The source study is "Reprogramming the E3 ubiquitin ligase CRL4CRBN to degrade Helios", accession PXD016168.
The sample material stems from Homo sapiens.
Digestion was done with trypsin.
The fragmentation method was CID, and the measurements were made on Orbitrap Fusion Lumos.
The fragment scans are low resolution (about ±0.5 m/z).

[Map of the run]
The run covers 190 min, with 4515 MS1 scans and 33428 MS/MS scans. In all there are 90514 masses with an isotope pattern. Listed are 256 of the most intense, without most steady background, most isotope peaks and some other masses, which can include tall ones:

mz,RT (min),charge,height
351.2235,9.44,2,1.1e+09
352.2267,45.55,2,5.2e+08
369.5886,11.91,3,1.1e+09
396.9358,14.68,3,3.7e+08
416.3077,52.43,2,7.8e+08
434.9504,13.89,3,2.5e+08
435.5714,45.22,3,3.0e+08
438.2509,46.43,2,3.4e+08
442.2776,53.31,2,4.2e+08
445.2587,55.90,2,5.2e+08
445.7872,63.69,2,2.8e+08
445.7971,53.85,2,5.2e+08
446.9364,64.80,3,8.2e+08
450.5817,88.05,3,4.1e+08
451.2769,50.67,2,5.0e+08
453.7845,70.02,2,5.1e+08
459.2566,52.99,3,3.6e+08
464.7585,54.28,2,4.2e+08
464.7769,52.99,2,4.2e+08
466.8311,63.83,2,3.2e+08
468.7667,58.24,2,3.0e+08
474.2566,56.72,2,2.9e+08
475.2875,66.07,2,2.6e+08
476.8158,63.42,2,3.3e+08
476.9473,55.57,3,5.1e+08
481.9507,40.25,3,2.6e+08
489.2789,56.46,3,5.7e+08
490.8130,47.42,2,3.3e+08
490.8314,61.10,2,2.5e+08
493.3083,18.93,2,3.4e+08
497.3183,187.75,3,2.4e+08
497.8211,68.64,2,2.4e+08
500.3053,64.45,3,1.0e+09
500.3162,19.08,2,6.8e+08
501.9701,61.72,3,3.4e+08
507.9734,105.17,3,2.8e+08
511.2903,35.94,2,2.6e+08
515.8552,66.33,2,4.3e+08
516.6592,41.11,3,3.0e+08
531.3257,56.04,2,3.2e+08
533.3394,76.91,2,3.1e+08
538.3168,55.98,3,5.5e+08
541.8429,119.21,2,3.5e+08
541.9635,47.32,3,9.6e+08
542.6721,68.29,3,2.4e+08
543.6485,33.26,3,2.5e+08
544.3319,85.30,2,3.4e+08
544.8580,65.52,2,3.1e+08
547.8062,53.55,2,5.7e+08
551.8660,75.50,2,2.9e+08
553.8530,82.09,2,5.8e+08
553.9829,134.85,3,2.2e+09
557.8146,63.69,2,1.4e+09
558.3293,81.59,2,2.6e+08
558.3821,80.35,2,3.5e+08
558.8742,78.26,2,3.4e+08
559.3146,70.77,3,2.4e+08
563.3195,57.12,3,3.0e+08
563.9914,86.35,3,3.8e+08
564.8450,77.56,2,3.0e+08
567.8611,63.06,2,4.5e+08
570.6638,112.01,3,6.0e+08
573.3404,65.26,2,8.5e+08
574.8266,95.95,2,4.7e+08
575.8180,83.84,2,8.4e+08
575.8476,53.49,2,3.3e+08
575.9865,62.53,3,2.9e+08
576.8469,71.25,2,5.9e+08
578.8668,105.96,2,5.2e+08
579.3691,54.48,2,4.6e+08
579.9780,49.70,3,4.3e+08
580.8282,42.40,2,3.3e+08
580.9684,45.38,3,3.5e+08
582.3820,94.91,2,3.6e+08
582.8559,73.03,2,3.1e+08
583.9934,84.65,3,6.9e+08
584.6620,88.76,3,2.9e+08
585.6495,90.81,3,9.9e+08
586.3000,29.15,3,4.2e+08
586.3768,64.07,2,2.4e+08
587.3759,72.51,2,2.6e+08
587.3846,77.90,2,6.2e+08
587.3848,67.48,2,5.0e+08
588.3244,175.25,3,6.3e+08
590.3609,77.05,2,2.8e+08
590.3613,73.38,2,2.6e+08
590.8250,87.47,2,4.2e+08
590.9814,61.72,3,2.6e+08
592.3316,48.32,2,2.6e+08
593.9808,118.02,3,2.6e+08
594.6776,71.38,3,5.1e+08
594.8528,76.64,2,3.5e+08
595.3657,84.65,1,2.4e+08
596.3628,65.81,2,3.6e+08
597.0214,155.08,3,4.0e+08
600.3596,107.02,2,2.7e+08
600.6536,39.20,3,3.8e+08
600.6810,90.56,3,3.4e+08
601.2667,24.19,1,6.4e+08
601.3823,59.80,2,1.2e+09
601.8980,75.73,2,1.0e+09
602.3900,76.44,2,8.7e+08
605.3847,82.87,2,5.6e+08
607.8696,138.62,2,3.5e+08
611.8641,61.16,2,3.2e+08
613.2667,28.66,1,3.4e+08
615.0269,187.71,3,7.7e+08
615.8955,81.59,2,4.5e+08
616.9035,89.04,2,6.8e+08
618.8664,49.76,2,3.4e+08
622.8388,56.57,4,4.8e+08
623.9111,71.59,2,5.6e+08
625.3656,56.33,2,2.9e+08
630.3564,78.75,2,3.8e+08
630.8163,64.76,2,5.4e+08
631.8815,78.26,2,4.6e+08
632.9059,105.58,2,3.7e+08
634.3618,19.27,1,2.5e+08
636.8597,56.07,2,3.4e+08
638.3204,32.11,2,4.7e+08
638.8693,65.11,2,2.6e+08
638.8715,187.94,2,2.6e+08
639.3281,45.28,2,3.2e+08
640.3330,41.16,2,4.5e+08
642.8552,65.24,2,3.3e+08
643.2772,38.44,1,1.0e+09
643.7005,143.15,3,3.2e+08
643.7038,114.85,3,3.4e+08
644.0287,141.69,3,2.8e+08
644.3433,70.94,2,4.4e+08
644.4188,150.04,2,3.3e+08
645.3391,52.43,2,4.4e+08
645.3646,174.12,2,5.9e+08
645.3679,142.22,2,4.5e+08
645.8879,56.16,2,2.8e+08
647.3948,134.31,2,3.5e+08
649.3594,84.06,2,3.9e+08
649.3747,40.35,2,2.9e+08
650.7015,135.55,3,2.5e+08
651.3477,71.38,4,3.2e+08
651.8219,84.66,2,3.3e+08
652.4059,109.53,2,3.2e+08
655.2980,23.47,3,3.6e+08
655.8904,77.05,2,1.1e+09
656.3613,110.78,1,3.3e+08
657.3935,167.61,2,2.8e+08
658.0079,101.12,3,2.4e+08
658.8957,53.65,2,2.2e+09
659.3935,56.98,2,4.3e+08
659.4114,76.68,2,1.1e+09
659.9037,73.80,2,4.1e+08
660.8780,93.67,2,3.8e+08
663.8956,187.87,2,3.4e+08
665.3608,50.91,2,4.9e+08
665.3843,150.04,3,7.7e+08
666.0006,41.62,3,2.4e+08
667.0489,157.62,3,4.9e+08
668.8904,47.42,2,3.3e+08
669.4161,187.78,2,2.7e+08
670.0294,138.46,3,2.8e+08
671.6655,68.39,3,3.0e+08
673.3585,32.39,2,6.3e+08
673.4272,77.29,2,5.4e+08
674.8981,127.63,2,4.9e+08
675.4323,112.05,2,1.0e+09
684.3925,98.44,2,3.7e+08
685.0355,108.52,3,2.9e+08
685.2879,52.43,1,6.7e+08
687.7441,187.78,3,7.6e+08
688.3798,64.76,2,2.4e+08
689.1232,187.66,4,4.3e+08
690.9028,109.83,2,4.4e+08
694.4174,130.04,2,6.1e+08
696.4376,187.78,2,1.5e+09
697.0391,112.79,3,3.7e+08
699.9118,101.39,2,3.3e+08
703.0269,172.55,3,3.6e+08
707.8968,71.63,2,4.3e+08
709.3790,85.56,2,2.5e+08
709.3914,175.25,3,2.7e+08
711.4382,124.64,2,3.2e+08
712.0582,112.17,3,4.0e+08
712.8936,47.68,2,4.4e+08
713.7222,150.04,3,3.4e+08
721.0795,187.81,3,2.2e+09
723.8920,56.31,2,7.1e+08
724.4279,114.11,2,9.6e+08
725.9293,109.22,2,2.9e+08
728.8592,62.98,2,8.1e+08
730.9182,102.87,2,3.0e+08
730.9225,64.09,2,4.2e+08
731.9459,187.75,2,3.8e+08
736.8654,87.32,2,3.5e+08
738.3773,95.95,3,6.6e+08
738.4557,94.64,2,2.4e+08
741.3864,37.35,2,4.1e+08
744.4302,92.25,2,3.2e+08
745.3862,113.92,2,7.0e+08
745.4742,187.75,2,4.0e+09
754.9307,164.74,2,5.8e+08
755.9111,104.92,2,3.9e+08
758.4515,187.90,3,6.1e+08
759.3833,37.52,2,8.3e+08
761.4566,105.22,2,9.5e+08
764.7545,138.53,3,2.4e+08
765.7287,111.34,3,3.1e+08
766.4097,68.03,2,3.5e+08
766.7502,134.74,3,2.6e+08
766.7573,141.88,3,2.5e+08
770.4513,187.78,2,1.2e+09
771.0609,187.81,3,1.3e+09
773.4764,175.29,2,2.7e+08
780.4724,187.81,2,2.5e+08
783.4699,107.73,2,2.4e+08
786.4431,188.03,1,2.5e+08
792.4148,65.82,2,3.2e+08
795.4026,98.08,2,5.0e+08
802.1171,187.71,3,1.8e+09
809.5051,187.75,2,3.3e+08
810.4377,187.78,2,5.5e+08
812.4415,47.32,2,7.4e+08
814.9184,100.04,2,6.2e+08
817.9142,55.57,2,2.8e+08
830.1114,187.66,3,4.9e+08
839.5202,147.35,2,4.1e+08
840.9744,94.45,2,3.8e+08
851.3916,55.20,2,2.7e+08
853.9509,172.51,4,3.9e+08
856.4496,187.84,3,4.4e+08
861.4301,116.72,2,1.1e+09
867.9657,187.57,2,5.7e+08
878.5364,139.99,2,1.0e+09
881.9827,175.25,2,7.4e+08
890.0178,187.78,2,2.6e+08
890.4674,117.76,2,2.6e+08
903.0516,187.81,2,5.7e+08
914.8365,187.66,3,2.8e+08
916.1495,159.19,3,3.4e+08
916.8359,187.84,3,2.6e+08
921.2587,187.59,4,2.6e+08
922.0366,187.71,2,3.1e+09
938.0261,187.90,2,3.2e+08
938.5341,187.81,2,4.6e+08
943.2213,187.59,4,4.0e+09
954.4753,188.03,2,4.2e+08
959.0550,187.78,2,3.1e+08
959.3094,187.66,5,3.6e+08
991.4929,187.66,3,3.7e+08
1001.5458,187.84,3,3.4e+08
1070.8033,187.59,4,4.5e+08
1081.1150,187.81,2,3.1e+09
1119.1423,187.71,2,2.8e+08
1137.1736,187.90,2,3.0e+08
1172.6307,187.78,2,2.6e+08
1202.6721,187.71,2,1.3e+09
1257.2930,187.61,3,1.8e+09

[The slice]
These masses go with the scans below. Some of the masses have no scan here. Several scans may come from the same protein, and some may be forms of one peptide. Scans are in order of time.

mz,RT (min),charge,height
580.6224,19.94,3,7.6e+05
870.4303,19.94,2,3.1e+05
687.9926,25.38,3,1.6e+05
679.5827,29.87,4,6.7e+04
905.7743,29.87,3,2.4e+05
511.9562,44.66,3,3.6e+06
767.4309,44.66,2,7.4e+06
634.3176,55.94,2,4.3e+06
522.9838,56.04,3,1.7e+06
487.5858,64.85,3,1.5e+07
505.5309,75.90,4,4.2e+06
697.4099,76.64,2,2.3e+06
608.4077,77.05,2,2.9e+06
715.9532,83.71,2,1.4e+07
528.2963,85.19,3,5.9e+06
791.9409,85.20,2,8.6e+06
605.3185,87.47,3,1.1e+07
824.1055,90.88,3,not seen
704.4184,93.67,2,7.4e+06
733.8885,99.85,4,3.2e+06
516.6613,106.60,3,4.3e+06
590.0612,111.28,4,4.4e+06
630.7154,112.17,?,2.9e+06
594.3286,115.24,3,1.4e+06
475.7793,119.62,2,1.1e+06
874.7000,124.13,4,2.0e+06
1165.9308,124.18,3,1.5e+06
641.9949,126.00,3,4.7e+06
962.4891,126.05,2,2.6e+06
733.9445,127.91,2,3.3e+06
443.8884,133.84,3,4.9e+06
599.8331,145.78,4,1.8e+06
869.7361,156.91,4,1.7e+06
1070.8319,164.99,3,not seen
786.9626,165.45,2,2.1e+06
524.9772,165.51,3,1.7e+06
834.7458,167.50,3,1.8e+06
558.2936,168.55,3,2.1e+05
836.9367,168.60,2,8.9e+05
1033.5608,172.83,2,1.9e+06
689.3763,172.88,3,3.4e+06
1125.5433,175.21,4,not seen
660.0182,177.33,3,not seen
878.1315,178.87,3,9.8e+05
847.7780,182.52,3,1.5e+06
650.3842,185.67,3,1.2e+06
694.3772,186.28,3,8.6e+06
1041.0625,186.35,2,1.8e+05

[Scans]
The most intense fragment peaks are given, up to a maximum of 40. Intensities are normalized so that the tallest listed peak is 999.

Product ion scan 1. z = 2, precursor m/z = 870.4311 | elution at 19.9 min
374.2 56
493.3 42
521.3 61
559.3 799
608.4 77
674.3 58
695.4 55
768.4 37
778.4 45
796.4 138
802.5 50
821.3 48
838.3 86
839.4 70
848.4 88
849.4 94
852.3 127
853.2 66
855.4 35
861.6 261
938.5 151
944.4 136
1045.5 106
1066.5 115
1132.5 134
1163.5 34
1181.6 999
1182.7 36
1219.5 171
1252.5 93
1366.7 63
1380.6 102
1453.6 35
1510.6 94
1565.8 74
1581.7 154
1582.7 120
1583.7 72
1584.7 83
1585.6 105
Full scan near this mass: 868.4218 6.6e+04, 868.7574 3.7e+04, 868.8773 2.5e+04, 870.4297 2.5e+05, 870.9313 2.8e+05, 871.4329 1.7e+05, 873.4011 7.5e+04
Best candidate: [TMT6plex]-GSFSSTAAQDAQGQR - confident
Peak annotations: 374.2 b2, 493.3 a3, 521.3 b3, 559.3 y5, 608.4 b4, 674.3 y6, 695.4 b5, 768.4 a6, 778.4 b6-H2O, 796.4 b6, 802.5 y7, 849.4 b7-H2O, 855.4 y8-H2O, 861.6 parent-H2O 2+, 938.5 b8, 944.4 y9, 1045.5 y10, 1066.5 b9, 1132.5 y11, 1163.5 b10-H2O, 1181.6 b10, 1182.7 b10 M+1, 1219.5 y12, 1252.5 b11, 1366.7 y13, 1380.6 b12, 1453.6 y14, 1565.8 b14

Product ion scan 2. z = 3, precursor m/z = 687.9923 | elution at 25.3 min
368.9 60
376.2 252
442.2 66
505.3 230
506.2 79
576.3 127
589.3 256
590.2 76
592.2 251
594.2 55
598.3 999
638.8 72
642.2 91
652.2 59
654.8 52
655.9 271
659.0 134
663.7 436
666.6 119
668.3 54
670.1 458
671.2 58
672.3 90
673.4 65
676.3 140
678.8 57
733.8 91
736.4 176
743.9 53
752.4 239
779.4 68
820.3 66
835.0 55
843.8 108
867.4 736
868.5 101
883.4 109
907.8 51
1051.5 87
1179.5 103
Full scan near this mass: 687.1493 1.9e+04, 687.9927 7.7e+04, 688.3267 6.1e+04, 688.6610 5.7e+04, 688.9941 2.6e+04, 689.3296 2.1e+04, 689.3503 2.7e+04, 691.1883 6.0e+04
Best candidate: [TMT6plex]-SSNAYDPSQM[Oxidation]C[Carbamidomethyl]AEK[TMT6plex] - confident
Peak annotations: 368.9 y4 2+, 376.2 y1, 442.2 y5 2+, 505.3 y2, 576.3 y3, 589.3 b4, 598.3 y8 2+, 654.8 b10-H2O 2+, 655.9 y9 2+, 663.7 b10 2+, 736.4 y4, 743.9 b11 2+, 752.4 b5, 779.4 b12 2+, 835.0 b13-H2O 2+, 843.8 b13 2+, 867.4 b6, 868.5 b6 M+1, 883.4 y5, 1051.5 b8, 1179.5 b9

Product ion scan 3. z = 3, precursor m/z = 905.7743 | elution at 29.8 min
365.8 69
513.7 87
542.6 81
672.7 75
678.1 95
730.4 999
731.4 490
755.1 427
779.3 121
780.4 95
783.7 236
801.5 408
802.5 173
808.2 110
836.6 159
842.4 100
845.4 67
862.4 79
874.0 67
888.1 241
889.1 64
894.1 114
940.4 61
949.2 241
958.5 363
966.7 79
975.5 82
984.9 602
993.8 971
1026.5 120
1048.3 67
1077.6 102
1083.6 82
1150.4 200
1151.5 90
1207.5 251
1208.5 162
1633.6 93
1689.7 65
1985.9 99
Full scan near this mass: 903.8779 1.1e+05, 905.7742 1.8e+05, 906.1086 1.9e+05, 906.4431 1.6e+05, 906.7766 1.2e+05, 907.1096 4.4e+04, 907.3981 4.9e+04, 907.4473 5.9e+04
Best candidate: [TMT6plex]-SC[Carbamidomethyl]SGPGSGSGSGPGPSSGPGAAPAADK[TMT6plex] - fairly confident
Peak annotations: 365.8 y5 2+, 513.7 y9 2+, 542.6 y10 2+, 678.1 y13 2+, 730.4 y5, 731.4 y5 M+1, 755.1 y15 2+, 783.7 y16 2+, 801.5 y6, 802.5 y6 M+1, 836.6 b18-H2O 2+, 862.4 b7, 894.1 b19 2+, 993.8 b22 2+, 1026.5 y9, 1048.3 y23 2+, 1077.6 b24 2+, 1083.6 y10, 1150.4 b11, 1151.5 b11 M+1, 1207.5 b12, 1208.5 b12 M+1, 1689.7 b18, 1985.9 b22

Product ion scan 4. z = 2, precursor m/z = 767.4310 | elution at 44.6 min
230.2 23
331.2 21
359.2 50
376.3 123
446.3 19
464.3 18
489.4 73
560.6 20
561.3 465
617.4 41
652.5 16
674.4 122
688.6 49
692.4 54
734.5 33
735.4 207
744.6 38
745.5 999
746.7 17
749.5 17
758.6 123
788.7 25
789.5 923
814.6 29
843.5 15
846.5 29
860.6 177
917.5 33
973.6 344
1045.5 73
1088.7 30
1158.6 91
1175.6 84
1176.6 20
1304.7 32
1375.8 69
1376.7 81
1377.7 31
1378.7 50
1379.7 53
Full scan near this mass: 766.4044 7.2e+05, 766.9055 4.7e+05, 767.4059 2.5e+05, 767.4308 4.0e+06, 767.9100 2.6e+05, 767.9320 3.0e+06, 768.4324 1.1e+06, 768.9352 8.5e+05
Best candidate: [TMT6plex]-QEEETAQLK[TMT6plex] - confident
Peak annotations: 359.2 y1-NH3, 376.3 y1, 489.4 y2, 617.4 y3, 688.6 y4, 745.5 b4, 746.7 b4 M+1, 758.6 parent-H2O 2+, 789.5 y5, 846.5 b5, 917.5 b6, 1045.5 b7, 1158.6 b8

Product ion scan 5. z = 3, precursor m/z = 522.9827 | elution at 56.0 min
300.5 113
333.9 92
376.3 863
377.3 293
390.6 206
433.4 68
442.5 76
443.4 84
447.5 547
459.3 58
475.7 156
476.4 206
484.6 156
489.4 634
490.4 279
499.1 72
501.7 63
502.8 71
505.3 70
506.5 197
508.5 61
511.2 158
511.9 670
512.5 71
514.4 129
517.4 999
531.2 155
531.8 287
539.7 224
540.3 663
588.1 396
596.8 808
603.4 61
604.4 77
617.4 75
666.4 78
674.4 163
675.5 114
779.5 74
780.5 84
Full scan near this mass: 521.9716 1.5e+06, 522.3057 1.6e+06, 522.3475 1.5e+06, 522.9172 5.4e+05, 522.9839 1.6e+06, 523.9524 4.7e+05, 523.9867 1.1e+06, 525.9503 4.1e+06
Best candidate: [TMT6plex]-HLGELNGQLK[TMT6plex] - fairly confident
Peak annotations: 333.9 b4 2+, 376.3 y1, 377.3 y1 M+1, 390.6 b5 2+, 447.5 b6 2+, 475.7 b7 2+, 489.4 y2, 490.4 y2 M+1, 517.4 parent-H2O 3+, 539.7 b8 2+, 596.8 b9 2+, 617.4 y3, 666.4 b4, 674.4 y4, 779.5 b5

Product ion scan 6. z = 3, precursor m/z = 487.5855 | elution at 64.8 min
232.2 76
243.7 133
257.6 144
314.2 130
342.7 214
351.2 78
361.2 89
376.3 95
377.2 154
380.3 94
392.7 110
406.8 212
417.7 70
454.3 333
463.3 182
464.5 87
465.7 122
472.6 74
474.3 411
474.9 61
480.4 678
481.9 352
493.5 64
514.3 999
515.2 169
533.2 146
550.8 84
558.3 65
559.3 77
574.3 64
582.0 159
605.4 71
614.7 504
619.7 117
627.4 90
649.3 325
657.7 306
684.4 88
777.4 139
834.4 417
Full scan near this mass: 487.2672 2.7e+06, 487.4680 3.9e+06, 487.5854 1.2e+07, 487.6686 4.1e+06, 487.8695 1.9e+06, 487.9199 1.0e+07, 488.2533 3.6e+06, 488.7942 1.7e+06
Best candidate: [TMT6plex]-FHLGQC[Carbamidomethyl]QWR - confident
Peak annotations: 257.6 b2 2+, 314.2 b3 2+, 342.7 b4 2+, 361.2 y2, 377.2 b1, 406.8 b5 2+, 417.7 y6 2+, 474.3 y7 2+, 481.9 parent-H2O 3+, 514.3 b2, 515.2 b2 M+1, 550.8 b7 2+, 627.4 b3, 649.3 y4, 684.4 b4, 777.4 y5, 834.4 y6

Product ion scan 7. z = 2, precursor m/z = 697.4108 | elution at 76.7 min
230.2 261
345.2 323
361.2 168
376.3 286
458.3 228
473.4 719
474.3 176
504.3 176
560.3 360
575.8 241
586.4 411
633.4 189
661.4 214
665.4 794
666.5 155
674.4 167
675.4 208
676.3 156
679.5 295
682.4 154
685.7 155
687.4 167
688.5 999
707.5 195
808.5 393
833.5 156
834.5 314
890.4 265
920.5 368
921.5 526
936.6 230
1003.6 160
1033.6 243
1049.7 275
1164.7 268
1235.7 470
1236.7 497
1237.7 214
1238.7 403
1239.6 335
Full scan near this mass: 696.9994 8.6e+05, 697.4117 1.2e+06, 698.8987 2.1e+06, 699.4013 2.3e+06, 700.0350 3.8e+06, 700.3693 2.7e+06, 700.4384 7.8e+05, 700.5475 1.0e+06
Best candidate: [TMT6plex]-DLQTFSPK[TMT6plex] - confident
Peak annotations: 345.2 b1, 376.3 y1, 458.3 b2, 473.4 y2, 474.3 y2 M+1, 560.3 y3, 586.4 b3, 687.4 b4, 688.5 parent-H2O 2+, 707.5 y4, 808.5 y5, 834.5 b5, 921.5 b6, 936.6 y6, 1049.7 y7

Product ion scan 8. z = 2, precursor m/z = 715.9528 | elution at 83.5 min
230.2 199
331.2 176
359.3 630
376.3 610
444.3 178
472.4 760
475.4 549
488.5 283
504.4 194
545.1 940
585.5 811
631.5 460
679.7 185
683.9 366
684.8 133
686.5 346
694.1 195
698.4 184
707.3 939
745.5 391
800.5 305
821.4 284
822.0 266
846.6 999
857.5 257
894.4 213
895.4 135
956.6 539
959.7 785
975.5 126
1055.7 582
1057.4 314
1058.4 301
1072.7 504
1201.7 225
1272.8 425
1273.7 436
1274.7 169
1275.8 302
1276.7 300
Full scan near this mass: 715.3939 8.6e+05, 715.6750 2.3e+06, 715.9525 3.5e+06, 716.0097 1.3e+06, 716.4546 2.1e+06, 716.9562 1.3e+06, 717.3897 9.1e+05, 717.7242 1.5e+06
Best candidate: [TMT6plex]-EIITNGVVK[TMT6plex] - confident
Peak annotations: 331.2 a1, 359.3 b1, 376.3 y1, 444.3 a2, 472.4 b2, 475.4 y2, 585.5 b3, 631.5 y4, 686.5 b4, 707.3 parent-H2O 2+, 745.5 y5, 800.5 b5, 846.6 y6, 857.5 b6, 956.6 b7, 959.7 y7, 1055.7 b8, 1072.7 y8

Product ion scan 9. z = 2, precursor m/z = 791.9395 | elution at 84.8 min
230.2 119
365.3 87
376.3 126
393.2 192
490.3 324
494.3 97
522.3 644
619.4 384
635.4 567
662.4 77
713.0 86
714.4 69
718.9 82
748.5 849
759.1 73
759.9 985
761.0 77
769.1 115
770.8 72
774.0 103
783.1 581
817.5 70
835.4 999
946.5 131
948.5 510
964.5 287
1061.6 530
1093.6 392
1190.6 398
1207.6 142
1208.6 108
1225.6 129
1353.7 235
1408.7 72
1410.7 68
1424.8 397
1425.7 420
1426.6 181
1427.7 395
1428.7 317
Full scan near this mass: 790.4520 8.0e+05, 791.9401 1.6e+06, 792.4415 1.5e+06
Best candidate: [TMT6plex]-YELLSEENK[TMT6plex] - confident
Peak annotations: 365.3 a1, 376.3 y1, 393.2 b1, 490.3 y2, 494.3 a2, 522.3 b2, 619.4 y3, 635.4 b3, 748.5 y4 or b4, 783.1 parent-H2O 2+, 835.4 y5, 946.5 b6-H2O, 948.5 y6, 964.5 b6, 1061.6 y7, 1093.6 b7, 1190.6 y8, 1207.6 b8, 1208.6 b8 M+1

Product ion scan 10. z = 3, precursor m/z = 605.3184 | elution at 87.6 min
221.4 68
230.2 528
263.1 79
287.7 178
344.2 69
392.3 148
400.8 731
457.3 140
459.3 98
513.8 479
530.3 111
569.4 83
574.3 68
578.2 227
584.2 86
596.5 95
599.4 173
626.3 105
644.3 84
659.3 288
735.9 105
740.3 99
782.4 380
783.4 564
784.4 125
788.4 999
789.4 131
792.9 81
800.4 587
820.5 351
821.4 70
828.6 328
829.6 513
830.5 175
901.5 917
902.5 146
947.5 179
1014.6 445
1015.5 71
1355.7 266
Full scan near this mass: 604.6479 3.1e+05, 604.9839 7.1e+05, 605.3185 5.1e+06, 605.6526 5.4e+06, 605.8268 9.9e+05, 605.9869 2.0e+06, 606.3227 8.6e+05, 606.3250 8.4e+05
Best candidate: [TMT6plex]-NWEEIIPEDQRR - confident
Peak annotations: 230.2 y3 2+, 287.7 y4 2+, 344.2 b1, 400.8 y6 2+, 457.3 y7 2+, 459.3 y3, 513.8 y8 2+, 530.3 b2, 569.4 y9-H2O 2+, 574.3 y4, 578.2 y9 2+, 599.4 parent-H2O 3+, 659.3 b3, 735.9 y11 2+, 783.4 y6-NH3, 784.4 y6-NH3 M+1, 788.4 b4, 789.4 b4 M+1, 800.4 y6, 820.5 b11 2+, 901.5 b5, 902.5 b5 M+1, 1014.6 b6, 1015.5 b6 M+1, 1355.7 b9

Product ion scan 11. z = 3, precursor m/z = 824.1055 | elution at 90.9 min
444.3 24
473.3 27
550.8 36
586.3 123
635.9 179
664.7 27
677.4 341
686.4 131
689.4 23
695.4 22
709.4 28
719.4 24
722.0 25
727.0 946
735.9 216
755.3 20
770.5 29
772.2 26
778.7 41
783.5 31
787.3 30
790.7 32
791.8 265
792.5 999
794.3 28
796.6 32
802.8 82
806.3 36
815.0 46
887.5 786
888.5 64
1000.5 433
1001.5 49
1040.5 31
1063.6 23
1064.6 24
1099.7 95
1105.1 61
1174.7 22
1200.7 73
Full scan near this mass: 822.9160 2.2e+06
Best candidate: [TMT6plex]-SHETVTSEAVTVLPASQLESR - confident
Peak annotations: 444.3 y8 2+, 586.3 b9 2+, 635.9 b10 2+, 719.4 y6, 727.0 b12-H2O 2+, 735.9 b12 2+, 783.5 b5, 792.5 b13 2+, 887.5 y8, 888.5 y8 M+1, 1000.5 y9, 1001.5 y9 M+1, 1099.7 y10, 1105.1 b19 2+, 1200.7 y11

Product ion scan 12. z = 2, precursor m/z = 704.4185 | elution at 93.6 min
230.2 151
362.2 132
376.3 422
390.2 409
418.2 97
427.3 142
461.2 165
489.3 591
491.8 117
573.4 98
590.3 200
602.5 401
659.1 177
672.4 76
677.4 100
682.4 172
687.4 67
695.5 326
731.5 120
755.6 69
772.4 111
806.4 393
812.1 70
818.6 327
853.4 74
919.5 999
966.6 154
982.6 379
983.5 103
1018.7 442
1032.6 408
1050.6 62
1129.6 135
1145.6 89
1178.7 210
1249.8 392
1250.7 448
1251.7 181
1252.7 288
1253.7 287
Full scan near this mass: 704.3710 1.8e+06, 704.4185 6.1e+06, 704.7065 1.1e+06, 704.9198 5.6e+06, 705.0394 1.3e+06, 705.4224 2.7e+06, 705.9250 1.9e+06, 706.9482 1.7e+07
Best candidate: [TMT6plex]-C[Carbamidomethyl]VTSELLK[TMT6plex] - confident
Peak annotations: 362.2 a1, 376.3 y1, 390.2 b1, 461.2 a2, 489.3 b2 or y2, 590.3 b3, 602.5 y3, 677.4 b4, 695.5 parent-H2O 2+, 731.5 y4, 806.4 b5, 818.6 y5, 919.5 y6 or b6, 1018.7 y7, 1032.6 b7

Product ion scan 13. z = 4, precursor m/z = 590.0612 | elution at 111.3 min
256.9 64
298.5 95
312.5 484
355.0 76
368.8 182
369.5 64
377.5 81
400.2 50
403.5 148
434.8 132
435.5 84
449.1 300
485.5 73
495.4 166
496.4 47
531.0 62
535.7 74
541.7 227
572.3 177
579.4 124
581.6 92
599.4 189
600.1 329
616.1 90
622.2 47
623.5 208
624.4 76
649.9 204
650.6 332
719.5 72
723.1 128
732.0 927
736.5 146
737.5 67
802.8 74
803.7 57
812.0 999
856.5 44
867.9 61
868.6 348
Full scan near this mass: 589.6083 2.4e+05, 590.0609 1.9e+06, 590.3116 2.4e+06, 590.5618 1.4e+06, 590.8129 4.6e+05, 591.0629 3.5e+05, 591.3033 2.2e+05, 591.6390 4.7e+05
Best candidate: [TMT6plex]-HGAQLC[Carbamidomethyl]YTPMLHAQVFVR - confident
Peak annotations: 312.5 b4 2+, 368.8 b5 2+, 400.2 y10 3+, 449.1 b6 2+, 485.5 y8 2+, 495.4 b3, 496.4 b3 M+1, 579.4 y14 3+, 599.4 y10 2+, 623.5 b4, 624.4 b4 M+1, 649.9 y11 2+, 736.5 b5, 737.5 b5 M+1, 856.5 y7, 867.9 y14 2+

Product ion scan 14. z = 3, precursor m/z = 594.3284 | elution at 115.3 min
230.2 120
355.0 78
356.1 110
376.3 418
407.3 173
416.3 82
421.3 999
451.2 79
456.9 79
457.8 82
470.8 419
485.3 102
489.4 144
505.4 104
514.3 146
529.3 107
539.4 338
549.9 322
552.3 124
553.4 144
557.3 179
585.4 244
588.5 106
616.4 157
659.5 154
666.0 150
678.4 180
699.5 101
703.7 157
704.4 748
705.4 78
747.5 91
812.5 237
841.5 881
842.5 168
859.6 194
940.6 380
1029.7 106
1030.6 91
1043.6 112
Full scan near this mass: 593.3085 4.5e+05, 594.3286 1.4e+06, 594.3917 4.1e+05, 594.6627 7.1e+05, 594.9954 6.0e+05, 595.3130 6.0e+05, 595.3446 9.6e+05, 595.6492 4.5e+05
Best candidate: [TMT6plex]-AANAFHVYQVYIR - confident
Peak annotations: 421.3 y6 2+ or b6 2+, 451.2 y3, 470.8 y7 2+ or b7 2+, 529.3 a4, 539.4 y8 2+, 552.3 b8 2+, 557.3 b4, 588.5 parent-H2O 3+, 616.4 b9 2+, 666.0 b10 2+, 678.4 y5, 704.4 b5, 747.5 b11 2+, 841.5 y6 or b6, 940.6 y7 or b7

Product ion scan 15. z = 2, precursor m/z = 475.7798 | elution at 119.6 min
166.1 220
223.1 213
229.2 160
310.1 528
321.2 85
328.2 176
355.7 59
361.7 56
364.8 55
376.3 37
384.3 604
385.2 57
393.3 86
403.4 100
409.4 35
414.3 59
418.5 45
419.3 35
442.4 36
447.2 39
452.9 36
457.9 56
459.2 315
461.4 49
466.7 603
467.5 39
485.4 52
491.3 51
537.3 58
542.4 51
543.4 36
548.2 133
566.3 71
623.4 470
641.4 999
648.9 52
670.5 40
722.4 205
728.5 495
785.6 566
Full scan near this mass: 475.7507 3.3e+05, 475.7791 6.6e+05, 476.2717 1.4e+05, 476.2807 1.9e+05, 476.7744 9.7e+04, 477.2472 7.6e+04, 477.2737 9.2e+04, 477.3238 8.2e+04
Best candidate: [TMT6plex]-AIAGVSGF - confident
Peak annotations: 166.1 y1, 223.1 y2, 310.1 y3, 409.4 y4, 414.3 b2, 466.7 parent-H2O 2+, 485.4 b3, 537.3 y6, 542.4 b4, 623.4 b5-H2O, 641.4 b5, 728.5 b6, 785.6 b7

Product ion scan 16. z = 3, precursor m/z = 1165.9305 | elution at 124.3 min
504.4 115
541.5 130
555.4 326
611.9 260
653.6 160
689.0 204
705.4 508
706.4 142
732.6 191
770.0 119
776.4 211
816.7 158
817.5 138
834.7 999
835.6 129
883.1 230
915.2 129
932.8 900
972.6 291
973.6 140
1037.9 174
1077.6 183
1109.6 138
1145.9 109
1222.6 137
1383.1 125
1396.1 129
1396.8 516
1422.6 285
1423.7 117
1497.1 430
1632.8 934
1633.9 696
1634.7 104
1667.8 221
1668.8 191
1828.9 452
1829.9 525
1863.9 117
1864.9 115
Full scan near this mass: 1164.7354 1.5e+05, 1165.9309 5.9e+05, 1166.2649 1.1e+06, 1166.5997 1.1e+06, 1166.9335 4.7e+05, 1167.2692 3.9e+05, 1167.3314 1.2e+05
Best candidate: [TMT6plex]-SSVSDAPVHITASGEPVPISEESEELDQK[TMT6plex] - confident
Peak annotations: 504.4 y2, 555.4 b9 2+, 611.9 b10 2+, 689.0 b12-H2O 2+, 705.4 b5, 706.4 b5 M+1, 732.6 y4 or b13-H2O 2+, 770.0 b14 2+, 776.4 b6, 834.7 b15 2+, 883.1 b16 2+, 915.2 y14 2+, 932.8 b17 2+, 1037.9 b19 2+, 1077.6 y7, 1109.6 b9, 1145.9 b21 2+, 1222.6 b10, 1383.1 b25 2+, 1396.1 y24 2+, 1422.6 y10, 1423.7 y10 M+1, 1497.1 y26 2+ or b27 2+, 1632.8 y12, 1633.9 y12 M+1, 1667.8 b15, 1668.8 b15 M+1, 1828.9 y14, 1829.9 y14 M+1, 1863.9 b17, 1864.9 b17 M+1

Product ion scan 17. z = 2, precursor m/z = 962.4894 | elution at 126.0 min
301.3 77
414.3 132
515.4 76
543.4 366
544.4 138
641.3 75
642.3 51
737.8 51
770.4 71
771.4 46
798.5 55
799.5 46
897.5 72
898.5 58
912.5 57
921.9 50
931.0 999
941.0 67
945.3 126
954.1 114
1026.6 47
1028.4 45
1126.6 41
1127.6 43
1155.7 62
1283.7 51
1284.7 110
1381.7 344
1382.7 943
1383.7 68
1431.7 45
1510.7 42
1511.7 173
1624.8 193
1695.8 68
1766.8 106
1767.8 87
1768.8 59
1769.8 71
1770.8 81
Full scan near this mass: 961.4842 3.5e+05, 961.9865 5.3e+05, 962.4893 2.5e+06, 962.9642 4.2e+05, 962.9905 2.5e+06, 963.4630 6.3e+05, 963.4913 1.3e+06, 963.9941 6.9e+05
Best candidate: [TMT6plex]-ALEPSAVQEEFMTSR - confident
Peak annotations: 301.3 b1, 414.3 b2, 515.4 a3, 543.4 b3, 544.4 b3 M+1, 641.3 y5, 798.5 b6, 897.5 b7, 1126.6 y9, 1283.7 b10, 1284.7 y11, 1381.7 y12, 1510.7 y13

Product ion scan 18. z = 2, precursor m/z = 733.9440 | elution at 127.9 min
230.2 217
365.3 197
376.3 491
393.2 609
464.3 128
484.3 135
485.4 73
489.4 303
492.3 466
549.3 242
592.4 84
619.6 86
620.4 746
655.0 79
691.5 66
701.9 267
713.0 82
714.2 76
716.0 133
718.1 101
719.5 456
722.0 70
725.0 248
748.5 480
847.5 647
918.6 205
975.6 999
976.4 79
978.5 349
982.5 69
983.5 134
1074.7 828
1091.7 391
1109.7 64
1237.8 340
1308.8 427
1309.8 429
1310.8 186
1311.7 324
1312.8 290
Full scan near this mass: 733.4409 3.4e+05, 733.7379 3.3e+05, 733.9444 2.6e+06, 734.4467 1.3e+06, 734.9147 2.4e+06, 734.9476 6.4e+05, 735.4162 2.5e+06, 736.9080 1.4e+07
Best candidate: [TMT6plex]-YVGAVQMLK[TMT6plex] - confident
Peak annotations: 365.3 a1, 376.3 y1, 393.2 b1, 464.3 a2, 489.4 y2, 492.3 b2, 549.3 b3, 592.4 a4, 620.4 b4 or y3, 691.5 a5, 719.5 b5, 725.0 parent-H2O 2+, 748.5 y4, 847.5 y5, 918.6 y6, 975.6 y7, 978.5 b7, 1074.7 y8, 1091.7 b8

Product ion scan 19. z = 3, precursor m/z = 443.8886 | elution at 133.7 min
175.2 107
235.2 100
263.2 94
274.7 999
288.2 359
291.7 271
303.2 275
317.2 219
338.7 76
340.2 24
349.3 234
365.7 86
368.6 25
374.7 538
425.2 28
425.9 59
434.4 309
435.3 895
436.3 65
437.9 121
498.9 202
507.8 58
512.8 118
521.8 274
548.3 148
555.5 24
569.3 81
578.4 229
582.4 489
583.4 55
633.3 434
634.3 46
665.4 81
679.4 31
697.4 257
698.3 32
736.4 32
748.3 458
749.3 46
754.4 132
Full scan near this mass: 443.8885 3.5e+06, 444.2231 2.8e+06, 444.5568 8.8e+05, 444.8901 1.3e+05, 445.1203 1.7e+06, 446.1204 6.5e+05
Best candidate: [TMT6plex]-GSSSLSEDYR - fairly confident
Peak annotations: 175.2 y1, 291.7 y4 2+, 365.7 b6-H2O 2+, 374.7 b6 2+, 435.3 y7 2+, 437.9 parent-H2O 3+, 548.3 b4, 569.3 b9-H2O 2+, 578.4 b9 2+, 582.4 y4, 583.4 y4 M+1, 748.3 b6, 749.3 b6 M+1

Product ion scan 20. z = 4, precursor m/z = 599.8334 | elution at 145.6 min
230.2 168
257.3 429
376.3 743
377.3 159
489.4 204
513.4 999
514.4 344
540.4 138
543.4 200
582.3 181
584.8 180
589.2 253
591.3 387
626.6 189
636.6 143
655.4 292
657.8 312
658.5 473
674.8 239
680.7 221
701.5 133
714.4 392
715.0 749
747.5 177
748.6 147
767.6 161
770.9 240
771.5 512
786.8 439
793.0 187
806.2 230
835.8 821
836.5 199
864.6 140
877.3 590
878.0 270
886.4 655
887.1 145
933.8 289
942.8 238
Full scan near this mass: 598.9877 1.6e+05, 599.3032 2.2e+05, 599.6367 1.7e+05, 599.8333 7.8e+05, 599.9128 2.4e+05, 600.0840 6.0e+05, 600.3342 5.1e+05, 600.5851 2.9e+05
Best candidate: [TMT6plex]-RQENQWNELLETLHK[TMT6plex] - confident
Peak annotations: 257.3 y2 2+, 376.3 y1, 377.3 y1 M+1, 513.4 y2, 626.6 y3, 657.8 b8 2+, 674.8 b14 3+, 714.4 b9 2+, 747.5 y10-H2O 2+, 770.9 b10 2+, 835.8 b11 2+, 877.3 y12 2+ or b12-H2O 2+, 886.4 b12 2+, 942.8 b13 2+

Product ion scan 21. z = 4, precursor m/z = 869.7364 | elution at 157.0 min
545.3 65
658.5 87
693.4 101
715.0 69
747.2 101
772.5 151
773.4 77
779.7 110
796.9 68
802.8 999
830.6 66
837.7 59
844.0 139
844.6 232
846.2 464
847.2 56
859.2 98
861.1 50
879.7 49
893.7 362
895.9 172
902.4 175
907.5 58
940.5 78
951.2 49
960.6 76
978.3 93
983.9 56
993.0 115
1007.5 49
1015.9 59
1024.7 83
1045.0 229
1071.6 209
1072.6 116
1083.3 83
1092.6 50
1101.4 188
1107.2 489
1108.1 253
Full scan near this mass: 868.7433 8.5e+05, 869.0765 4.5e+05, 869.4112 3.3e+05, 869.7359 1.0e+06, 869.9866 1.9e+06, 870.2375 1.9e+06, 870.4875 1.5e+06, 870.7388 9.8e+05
Best candidate: [TMT6plex]-DSILNPSDK[TMT6plex]EEVPTPTLGSITIPRPQGR - fairly confident
Peak annotations: 545.3 b3, 658.5 b4, 693.4 y6-NH3, 715.0 b9 2+, 747.2 y14 2+, 772.5 b5, 773.4 b5 M+1, 779.7 b10 2+, 802.8 y20 3+, 844.0 b11 2+, 846.2 y16 2+, 893.7 b12 2+, 895.9 y17 2+, 902.4 y23 3+, 907.5 y8-NH3, 951.2 y18-H2O 2+, 978.3 y25 3+, 993.0 b14 2+, 1024.7 y19 2+, 1045.0 y27 3+, 1071.6 b8, 1072.6 b8 M+1, 1101.4 b27 3+

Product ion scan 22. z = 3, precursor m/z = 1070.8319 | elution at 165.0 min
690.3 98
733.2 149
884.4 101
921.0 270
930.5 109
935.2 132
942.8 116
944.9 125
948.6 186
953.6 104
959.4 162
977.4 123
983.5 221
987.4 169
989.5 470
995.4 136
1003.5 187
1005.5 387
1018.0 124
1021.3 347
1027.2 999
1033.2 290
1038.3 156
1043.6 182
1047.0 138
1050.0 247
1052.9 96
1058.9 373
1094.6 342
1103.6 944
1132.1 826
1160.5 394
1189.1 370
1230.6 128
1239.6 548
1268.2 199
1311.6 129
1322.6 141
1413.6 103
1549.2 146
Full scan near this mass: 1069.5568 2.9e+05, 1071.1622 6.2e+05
Best candidate: no peptide assigned

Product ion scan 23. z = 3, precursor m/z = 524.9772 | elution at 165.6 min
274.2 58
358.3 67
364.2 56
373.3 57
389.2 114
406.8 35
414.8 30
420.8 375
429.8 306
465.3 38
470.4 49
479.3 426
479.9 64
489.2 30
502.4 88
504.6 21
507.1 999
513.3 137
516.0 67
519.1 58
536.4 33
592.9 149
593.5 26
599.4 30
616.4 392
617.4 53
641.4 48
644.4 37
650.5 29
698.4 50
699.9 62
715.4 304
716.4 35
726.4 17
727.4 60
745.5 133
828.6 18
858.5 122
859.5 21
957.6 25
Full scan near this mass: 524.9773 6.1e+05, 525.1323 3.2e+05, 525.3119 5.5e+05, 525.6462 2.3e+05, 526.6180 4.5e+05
Best candidate: [TMT6plex]-TLAETLVNLDVR - confident
Peak annotations: 274.2 y2, 358.3 y6 2+, 389.2 y3, 414.8 y7 2+, 420.8 b6-H2O 2+, 429.8 b6 2+, 465.3 y8 2+, 470.4 b7-H2O 2+, 479.3 b7 2+, 502.4 y4, 536.4 b8 2+, 592.9 b9 2+, 599.4 y5-NH3, 616.4 y5, 617.4 y5 M+1, 641.4 b10-H2O 2+, 644.4 b4, 650.5 b10 2+, 698.4 y6-NH3, 699.9 b11 2+, 715.4 y6, 716.4 y6 M+1, 727.4 b5-H2O, 745.5 b5, 828.6 y7, 858.5 b6, 859.5 b6 M+1, 957.6 b7

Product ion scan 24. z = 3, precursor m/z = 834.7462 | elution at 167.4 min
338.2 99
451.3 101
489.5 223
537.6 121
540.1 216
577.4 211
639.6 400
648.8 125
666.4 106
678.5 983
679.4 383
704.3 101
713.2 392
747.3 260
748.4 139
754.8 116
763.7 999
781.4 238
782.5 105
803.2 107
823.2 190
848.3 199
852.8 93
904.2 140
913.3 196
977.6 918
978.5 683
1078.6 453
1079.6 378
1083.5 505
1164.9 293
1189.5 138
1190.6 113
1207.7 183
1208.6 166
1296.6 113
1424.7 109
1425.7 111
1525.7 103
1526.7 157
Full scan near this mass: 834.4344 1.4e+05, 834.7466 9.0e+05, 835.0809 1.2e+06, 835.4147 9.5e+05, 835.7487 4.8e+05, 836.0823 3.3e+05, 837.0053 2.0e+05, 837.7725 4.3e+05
Best candidate: [TMT6plex]-SFLTPC[Carbamidomethyl]C[Carbamidomethyl]SLETPVDSQLYR - confident
Peak annotations: 338.2 y2, 451.3 y3, 489.5 y8 2+, 540.1 y9 2+, 577.4 b3, 639.6 b9-H2O 2+, 666.4 y5, 678.5 b4, 679.4 b4 M+1, 713.2 b10 2+, 763.7 b11 2+, 781.4 y6, 782.5 y6 M+1, 803.2 b12-H2O 2+, 852.8 b13-H2O 2+, 904.2 y15-H2O 2+, 913.3 y15 2+, 977.6 y8, 978.5 y8 M+1, 1078.6 y9, 1079.6 y9 M+1, 1083.5 b17 2+, 1164.9 b18 2+, 1207.7 y10, 1208.6 y10 M+1, 1424.7 b10, 1425.7 b10 M+1, 1525.7 b11

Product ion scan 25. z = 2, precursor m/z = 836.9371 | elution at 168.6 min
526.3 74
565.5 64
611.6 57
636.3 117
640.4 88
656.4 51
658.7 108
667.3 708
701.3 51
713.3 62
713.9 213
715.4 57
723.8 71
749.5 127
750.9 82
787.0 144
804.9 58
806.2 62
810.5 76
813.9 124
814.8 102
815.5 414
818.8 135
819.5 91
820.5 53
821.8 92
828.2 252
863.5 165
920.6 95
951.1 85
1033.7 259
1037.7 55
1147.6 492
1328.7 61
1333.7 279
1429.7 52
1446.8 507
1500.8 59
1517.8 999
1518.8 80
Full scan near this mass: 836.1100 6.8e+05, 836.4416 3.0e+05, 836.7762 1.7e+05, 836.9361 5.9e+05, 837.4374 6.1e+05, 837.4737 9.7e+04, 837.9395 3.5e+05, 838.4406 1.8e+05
Best candidate: [TMT6plex]-DYQLNGLNWLAH - confident
Peak annotations: 526.3 y4, 636.3 b3, 640.4 y5, 749.5 b4, 810.5 y7, 828.2 parent-H2O 2+, 863.5 b5, 920.6 b6, 1033.7 b7, 1037.7 y9, 1147.6 b8, 1328.7 y11, 1333.7 b9, 1429.7 b10-NH3, 1446.8 b10, 1500.8 b11-NH3, 1517.8 b11, 1518.8 b11 M+1

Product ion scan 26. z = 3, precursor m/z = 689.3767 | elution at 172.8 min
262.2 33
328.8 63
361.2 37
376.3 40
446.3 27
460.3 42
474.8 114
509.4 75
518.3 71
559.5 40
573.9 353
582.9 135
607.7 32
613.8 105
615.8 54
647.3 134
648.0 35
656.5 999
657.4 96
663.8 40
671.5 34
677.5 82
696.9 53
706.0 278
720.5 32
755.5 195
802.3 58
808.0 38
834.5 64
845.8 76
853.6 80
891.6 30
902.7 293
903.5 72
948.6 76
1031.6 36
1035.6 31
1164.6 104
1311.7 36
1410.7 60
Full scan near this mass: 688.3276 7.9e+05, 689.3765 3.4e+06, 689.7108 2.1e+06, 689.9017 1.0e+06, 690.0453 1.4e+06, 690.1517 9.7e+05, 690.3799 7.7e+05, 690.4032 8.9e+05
Best candidate: [TMT6plex]-LSFEQGGSEFVPVVVSR - confident
Peak annotations: 262.2 y2, 328.8 y6 2+, 361.2 y3, 446.3 b6 2+, 460.3 y4, 474.8 b7 2+, 509.4 b8-H2O 2+, 518.3 b8 2+, 573.9 b9-H2O 2+, 582.9 b9 2+, 647.3 b10-H2O 2+, 656.5 y6, 657.4 y6 M+1, 696.9 b11-H2O 2+, 706.0 b11 2+, 755.5 y7, 834.5 b5, 853.6 b14 2+ or y16-H2O 2+, 891.6 b6, 902.7 y8, 903.5 y8 M+1, 948.6 b7, 1031.6 y9, 1035.6 b8, 1164.6 b9, 1311.7 b10, 1410.7 b11

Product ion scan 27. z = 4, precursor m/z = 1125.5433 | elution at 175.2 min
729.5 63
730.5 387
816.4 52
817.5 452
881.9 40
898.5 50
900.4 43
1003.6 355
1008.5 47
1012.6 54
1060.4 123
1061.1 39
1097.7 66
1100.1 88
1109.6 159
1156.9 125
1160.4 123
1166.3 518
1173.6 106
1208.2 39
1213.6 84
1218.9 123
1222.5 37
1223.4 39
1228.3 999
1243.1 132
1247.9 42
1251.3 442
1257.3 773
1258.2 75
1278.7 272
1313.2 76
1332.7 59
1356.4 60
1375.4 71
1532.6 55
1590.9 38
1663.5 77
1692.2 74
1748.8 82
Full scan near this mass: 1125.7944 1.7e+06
Best candidate: [TMT6plex]-YTHNDAIQC[Carbamidomethyl]VSYNPITHQLASC[Carbamidomethyl]SSSDFGLWSPEQK[TMT6plex] - fairly confident
Peak annotations: 730.5 y4, 817.5 y5, 898.5 b13 2+, 1003.6 y6, 1109.6 b27 3+, 1160.4 b29-H2O 3+, 1166.3 b29 3+, 1173.6 y8, 1228.3 b30 3+, 1243.1 b19 2+, 1247.9 y20 2+, 1257.3 b31 3+, 1278.7 b20 2+, 1313.2 b21-H2O 2+, 1332.7 b9, 1692.2 b28 2+, 1748.8 b29 2+

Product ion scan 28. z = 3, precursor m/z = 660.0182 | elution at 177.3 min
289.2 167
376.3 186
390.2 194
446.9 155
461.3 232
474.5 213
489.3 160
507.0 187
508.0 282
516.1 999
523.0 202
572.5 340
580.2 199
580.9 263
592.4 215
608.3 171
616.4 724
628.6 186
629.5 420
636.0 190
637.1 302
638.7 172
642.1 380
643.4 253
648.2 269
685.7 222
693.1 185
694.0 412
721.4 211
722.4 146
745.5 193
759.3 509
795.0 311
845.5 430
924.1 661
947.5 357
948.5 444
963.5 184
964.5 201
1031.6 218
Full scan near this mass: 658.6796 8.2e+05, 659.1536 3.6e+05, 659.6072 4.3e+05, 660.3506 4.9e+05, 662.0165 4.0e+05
Best candidate: none found

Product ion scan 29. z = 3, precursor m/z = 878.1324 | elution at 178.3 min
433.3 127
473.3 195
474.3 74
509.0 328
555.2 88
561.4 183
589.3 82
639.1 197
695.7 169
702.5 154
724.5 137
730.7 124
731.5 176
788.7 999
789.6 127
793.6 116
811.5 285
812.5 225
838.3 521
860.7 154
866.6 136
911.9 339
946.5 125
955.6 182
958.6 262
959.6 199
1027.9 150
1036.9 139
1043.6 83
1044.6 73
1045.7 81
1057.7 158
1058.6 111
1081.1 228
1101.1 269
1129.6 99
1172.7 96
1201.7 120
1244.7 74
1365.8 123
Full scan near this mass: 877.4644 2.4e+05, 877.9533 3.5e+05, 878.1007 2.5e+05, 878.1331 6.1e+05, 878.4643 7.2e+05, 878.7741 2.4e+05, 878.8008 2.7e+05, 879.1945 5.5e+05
Best candidate: [TMT6plex]-RGETNNDLFLADVFSYQGK[TMT6plex] - confident
Peak annotations: 433.3 y2, 509.0 b7 2+, 561.4 y3, 639.1 b9 2+, 695.7 b10 2+, 724.5 y4, 788.7 b12 2+, 811.5 y5, 838.3 b13 2+, 866.6 y13 2+, 911.9 b14 2+, 958.6 y6, 959.6 y6 M+1, 1036.9 b16 2+, 1057.7 y7, 1058.6 y7 M+1, 1129.6 b8, 1172.7 y8

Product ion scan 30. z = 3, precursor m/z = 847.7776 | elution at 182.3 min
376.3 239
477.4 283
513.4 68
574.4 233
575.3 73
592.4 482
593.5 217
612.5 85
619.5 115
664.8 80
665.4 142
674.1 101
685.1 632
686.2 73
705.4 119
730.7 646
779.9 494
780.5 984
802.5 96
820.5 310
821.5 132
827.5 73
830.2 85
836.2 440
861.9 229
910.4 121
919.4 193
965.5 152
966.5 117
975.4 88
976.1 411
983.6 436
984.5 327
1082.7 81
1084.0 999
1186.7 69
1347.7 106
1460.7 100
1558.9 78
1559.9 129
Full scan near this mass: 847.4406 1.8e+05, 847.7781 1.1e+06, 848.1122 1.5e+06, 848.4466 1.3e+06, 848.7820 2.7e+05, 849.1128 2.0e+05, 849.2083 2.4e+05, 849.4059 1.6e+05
Best candidate: [TMT6plex]-LAVVDENDTC[Carbamidomethyl]LVYDIDTK[TMT6plex] - confident
Peak annotations: 376.3 y1, 477.4 y2, 513.4 b3, 574.4 y3-H2O, 592.4 y3, 593.5 y3 M+1, 612.5 b4, 664.8 b10-H2O 2+, 674.1 b10 2+, 705.4 y4, 730.7 b11 2+, 779.9 b12 2+, 802.5 y5-H2O, 820.5 y5, 821.5 y5 M+1, 861.9 b13 2+, 910.4 b14-H2O 2+ or b14-NH3 2+, 919.4 b14 2+, 965.5 y14 2+ or y6-H2O, 975.4 b15 2+, 983.6 y6, 984.5 y6 M+1, 1082.7 y7, 1084.0 b17 2+, 1186.7 b9, 1558.9 b12

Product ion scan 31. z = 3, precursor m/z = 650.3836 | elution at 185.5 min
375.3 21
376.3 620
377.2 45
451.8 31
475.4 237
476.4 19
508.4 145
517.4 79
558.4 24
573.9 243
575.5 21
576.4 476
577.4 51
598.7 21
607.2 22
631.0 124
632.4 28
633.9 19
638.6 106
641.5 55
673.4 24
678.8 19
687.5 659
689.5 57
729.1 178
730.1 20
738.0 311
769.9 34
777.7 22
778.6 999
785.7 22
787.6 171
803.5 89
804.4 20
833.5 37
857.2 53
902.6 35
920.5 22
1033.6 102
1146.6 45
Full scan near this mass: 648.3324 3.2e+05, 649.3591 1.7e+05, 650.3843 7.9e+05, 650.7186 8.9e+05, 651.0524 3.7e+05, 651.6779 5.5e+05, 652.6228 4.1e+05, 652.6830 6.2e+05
Best candidate: [TMT6plex]-PYEDVSIINITVK[TMT6plex] - confident
Peak annotations: 376.3 y1, 377.2 y1 M+1, 451.8 b6-H2O 2+, 475.4 y2, 476.4 y2 M+1, 508.4 b7-H2O 2+, 517.4 b7 2+, 558.4 y3-H2O, 573.9 b8 2+, 576.4 y3, 577.4 y3 M+1, 631.0 b9 2+, 687.5 b10 2+, 689.5 y4, 729.1 b11-H2O 2+, 738.0 b11 2+, 778.6 b12-H2O 2+, 787.6 b12 2+, 803.5 y5, 804.4 y5 M+1, 833.5 b5, 902.6 b6-H2O, 920.5 b6, 1033.6 b7, 1146.6 b8

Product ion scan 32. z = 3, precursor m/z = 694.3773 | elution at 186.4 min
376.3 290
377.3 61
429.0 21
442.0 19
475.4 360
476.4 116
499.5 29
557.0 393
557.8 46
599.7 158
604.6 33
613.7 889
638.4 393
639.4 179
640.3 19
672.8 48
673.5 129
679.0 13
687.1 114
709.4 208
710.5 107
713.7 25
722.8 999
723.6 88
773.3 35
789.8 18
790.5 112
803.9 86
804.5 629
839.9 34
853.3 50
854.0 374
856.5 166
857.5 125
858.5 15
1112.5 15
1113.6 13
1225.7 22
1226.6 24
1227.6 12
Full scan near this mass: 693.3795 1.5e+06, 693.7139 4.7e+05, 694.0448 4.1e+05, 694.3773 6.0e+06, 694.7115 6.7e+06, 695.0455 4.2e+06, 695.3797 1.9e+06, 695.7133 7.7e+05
Best candidate: [TMT6plex]-LHEIC[Carbamidomethyl]DDIFAYVK[TMT6plex] - confident
Peak annotations: 376.3 y1, 377.3 y1 M+1, 429.0 y5 2+, 475.4 y2, 476.4 y2 M+1, 499.5 b6 2+, 557.0 b7 2+, 613.7 b8 2+, 638.4 y3, 639.4 y3 M+1, 687.1 b9 2+, 709.4 y4, 710.5 y4 M+1, 722.8 b10 2+, 803.9 b11 2+, 853.3 b12 2+, 856.5 y5, 1112.5 b7, 1113.6 b7 M+1, 1225.7 b8

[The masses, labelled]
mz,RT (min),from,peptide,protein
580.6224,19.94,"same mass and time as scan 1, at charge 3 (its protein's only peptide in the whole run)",[TMT6plex]-GSFSSTAAQDAQGQR,GPR180 (rests on one peptide)
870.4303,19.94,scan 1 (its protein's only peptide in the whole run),[TMT6plex]-GSFSSTAAQDAQGQR,GPR180 (rests on one peptide)
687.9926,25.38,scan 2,[TMT6plex]-SSNAYDPSQM[Oxidation]C[Carbamidomethyl]AEK[TMT6plex],BAZ1A
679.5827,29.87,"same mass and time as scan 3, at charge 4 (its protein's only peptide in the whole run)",[TMT6plex]-SC[Carbamidomethyl]SGPGSGSGSGPGPSSGPGAAPAADK[TMT6plex],ABTB3 (rests on one peptide)
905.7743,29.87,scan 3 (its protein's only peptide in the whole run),[TMT6plex]-SC[Carbamidomethyl]SGPGSGSGSGPGPSSGPGAAPAADK[TMT6plex],ABTB3 (rests on one peptide)
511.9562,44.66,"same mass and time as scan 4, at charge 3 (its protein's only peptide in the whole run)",[TMT6plex]-QEEETAQLK[TMT6plex],RABGAP1L (rests on one peptide)
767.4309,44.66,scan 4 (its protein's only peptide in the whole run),[TMT6plex]-QEEETAQLK[TMT6plex],RABGAP1L (rests on one peptide)
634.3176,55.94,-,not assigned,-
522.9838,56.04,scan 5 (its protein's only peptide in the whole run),[TMT6plex]-HLGELNGQLK[TMT6plex],SCLT1 (rests on one peptide)
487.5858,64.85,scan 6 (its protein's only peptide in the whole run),[TMT6plex]-FHLGQC[Carbamidomethyl]QWR,KAT8 (rests on one peptide)
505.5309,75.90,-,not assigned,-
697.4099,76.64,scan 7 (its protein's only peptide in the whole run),[TMT6plex]-DLQTFSPK[TMT6plex],POLI (rests on one peptide)
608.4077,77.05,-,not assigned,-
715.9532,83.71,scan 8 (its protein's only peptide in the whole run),[TMT6plex]-EIITNGVVK[TMT6plex],KHDC4 (rests on one peptide)
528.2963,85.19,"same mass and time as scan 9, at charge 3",[TMT6plex]-YELLSEENK[TMT6plex],BAZ1A
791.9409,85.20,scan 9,[TMT6plex]-YELLSEENK[TMT6plex],BAZ1A
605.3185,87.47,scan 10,[TMT6plex]-NWEEIIPEDQRR,CHD1
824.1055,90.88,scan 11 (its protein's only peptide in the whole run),[TMT6plex]-SHETVTSEAVTVLPASQLESR,ZNF280B (rests on one peptide)
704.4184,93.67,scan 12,[TMT6plex]-C[Carbamidomethyl]VTSELLK[TMT6plex],EIF3G
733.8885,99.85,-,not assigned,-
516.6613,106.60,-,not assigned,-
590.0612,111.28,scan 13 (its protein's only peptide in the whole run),[TMT6plex]-HGAQLC[Carbamidomethyl]YTPMLHAQVFVR,DUS1L (rests on one peptide)
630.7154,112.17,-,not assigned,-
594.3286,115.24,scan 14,[TMT6plex]-AANAFHVYQVYIR,SNX29
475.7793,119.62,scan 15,[TMT6plex]-AIAGVSGF,EIF3G
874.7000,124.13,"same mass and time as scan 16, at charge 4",[TMT6plex]-SSVSDAPVHITASGEPVPISEESEELDQK[TMT6plex],CHD1
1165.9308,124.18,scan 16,[TMT6plex]-SSVSDAPVHITASGEPVPISEESEELDQK[TMT6plex],CHD1
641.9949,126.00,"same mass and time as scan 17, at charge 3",[TMT6plex]-ALEPSAVQEEFMTSR,POLG
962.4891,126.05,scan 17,[TMT6plex]-ALEPSAVQEEFMTSR,POLG
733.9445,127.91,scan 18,[TMT6plex]-YVGAVQMLK[TMT6plex],SNX29
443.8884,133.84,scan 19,[TMT6plex]-GSSSLSEDYR,SPATA2L
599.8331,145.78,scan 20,[TMT6plex]-RQENQWNELLETLHK[TMT6plex],DENND1A
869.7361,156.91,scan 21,[TMT6plex]-DSILNPSDK[TMT6plex]EEVPTPTLGSITIPRPQGR,DENND1A
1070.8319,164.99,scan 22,not assigned,-
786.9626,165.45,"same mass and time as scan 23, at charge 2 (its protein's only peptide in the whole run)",[TMT6plex]-TLAETLVNLDVR,ANKRD52 (rests on one peptide)
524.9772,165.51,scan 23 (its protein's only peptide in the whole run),[TMT6plex]-TLAETLVNLDVR,ANKRD52 (rests on one peptide)
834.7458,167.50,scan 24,[TMT6plex]-SFLTPC[Carbamidomethyl]C[Carbamidomethyl]SLETPVDSQLYR,FASTKD3
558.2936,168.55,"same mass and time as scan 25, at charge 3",[TMT6plex]-DYQLNGLNWLAH,CHD1
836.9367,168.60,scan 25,[TMT6plex]-DYQLNGLNWLAH,CHD1
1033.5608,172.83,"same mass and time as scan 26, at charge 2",[TMT6plex]-LSFEQGGSEFVPVVVSR,IFT122
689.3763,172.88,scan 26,[TMT6plex]-LSFEQGGSEFVPVVVSR,IFT122
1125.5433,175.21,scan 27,[TMT6plex]-YTHNDAIQC[Carbamidomethyl]VSYNPITHQLASC[Carbamidomethyl]SSSDFGLWSPEQK[TMT6plex],IFT122
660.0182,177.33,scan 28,not assigned,-
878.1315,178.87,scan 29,[TMT6plex]-RGETNNDLFLADVFSYQGK[TMT6plex],IFT122
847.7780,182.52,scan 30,[TMT6plex]-LAVVDENDTC[Carbamidomethyl]LVYDIDTK[TMT6plex],IFT122
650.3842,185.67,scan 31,[TMT6plex]-PYEDVSIINITVK[TMT6plex],PPWD1
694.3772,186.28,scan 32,[TMT6plex]-LHEIC[Carbamidomethyl]DDIFAYVK[TMT6plex],BAZ1A
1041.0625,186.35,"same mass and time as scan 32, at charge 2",[TMT6plex]-LHEIC[Carbamidomethyl]DDIFAYVK[TMT6plex],BAZ1A

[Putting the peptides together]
- Scans 2, 9 and 32: 3 peptides of Bromodomain adjacent to zinc finger domain protein 1A (BAZ1A, Q9NRL2). These scans cover residues 101-113, 960-973 and 1015-1023 of its 1556 residues.
- Scans 10, 16 and 25: 3 peptides of Chromodomain-helicase-DNA-binding protein 1 (CHD1, O14646). These scans cover residues 483-494, 1042-1053 and 1384-1412 of its 1710 residues.
- Scans 12 and 15: 2 peptides of Eukaryotic translation initiation factor 3 subunit G (EIF3G, O75821). These scans cover residues 25-32 and 296-303 of its 320 residues.
- Scans 14 and 18: 2 peptides of Sorting nexin-29 (SNX29, Q8TEQ0). These scans cover residues 544-552 and 671-683 of its 813 residues.
- Scans 20 and 21: 2 peptides of DENN domain-containing protein 1A (DENND1A, Q8TEH3). These scans cover residues 123-137 and 678-705 of its 1009 residues.
- Scans 26, 27, 29 and 30: 4 peptides of Intraflagellar transport protein 122 homolog (IFT122, Q9HBG6). These scans cover residues 90-124, 529-546, 687-705 and 1154-1170 of its 1241 residues.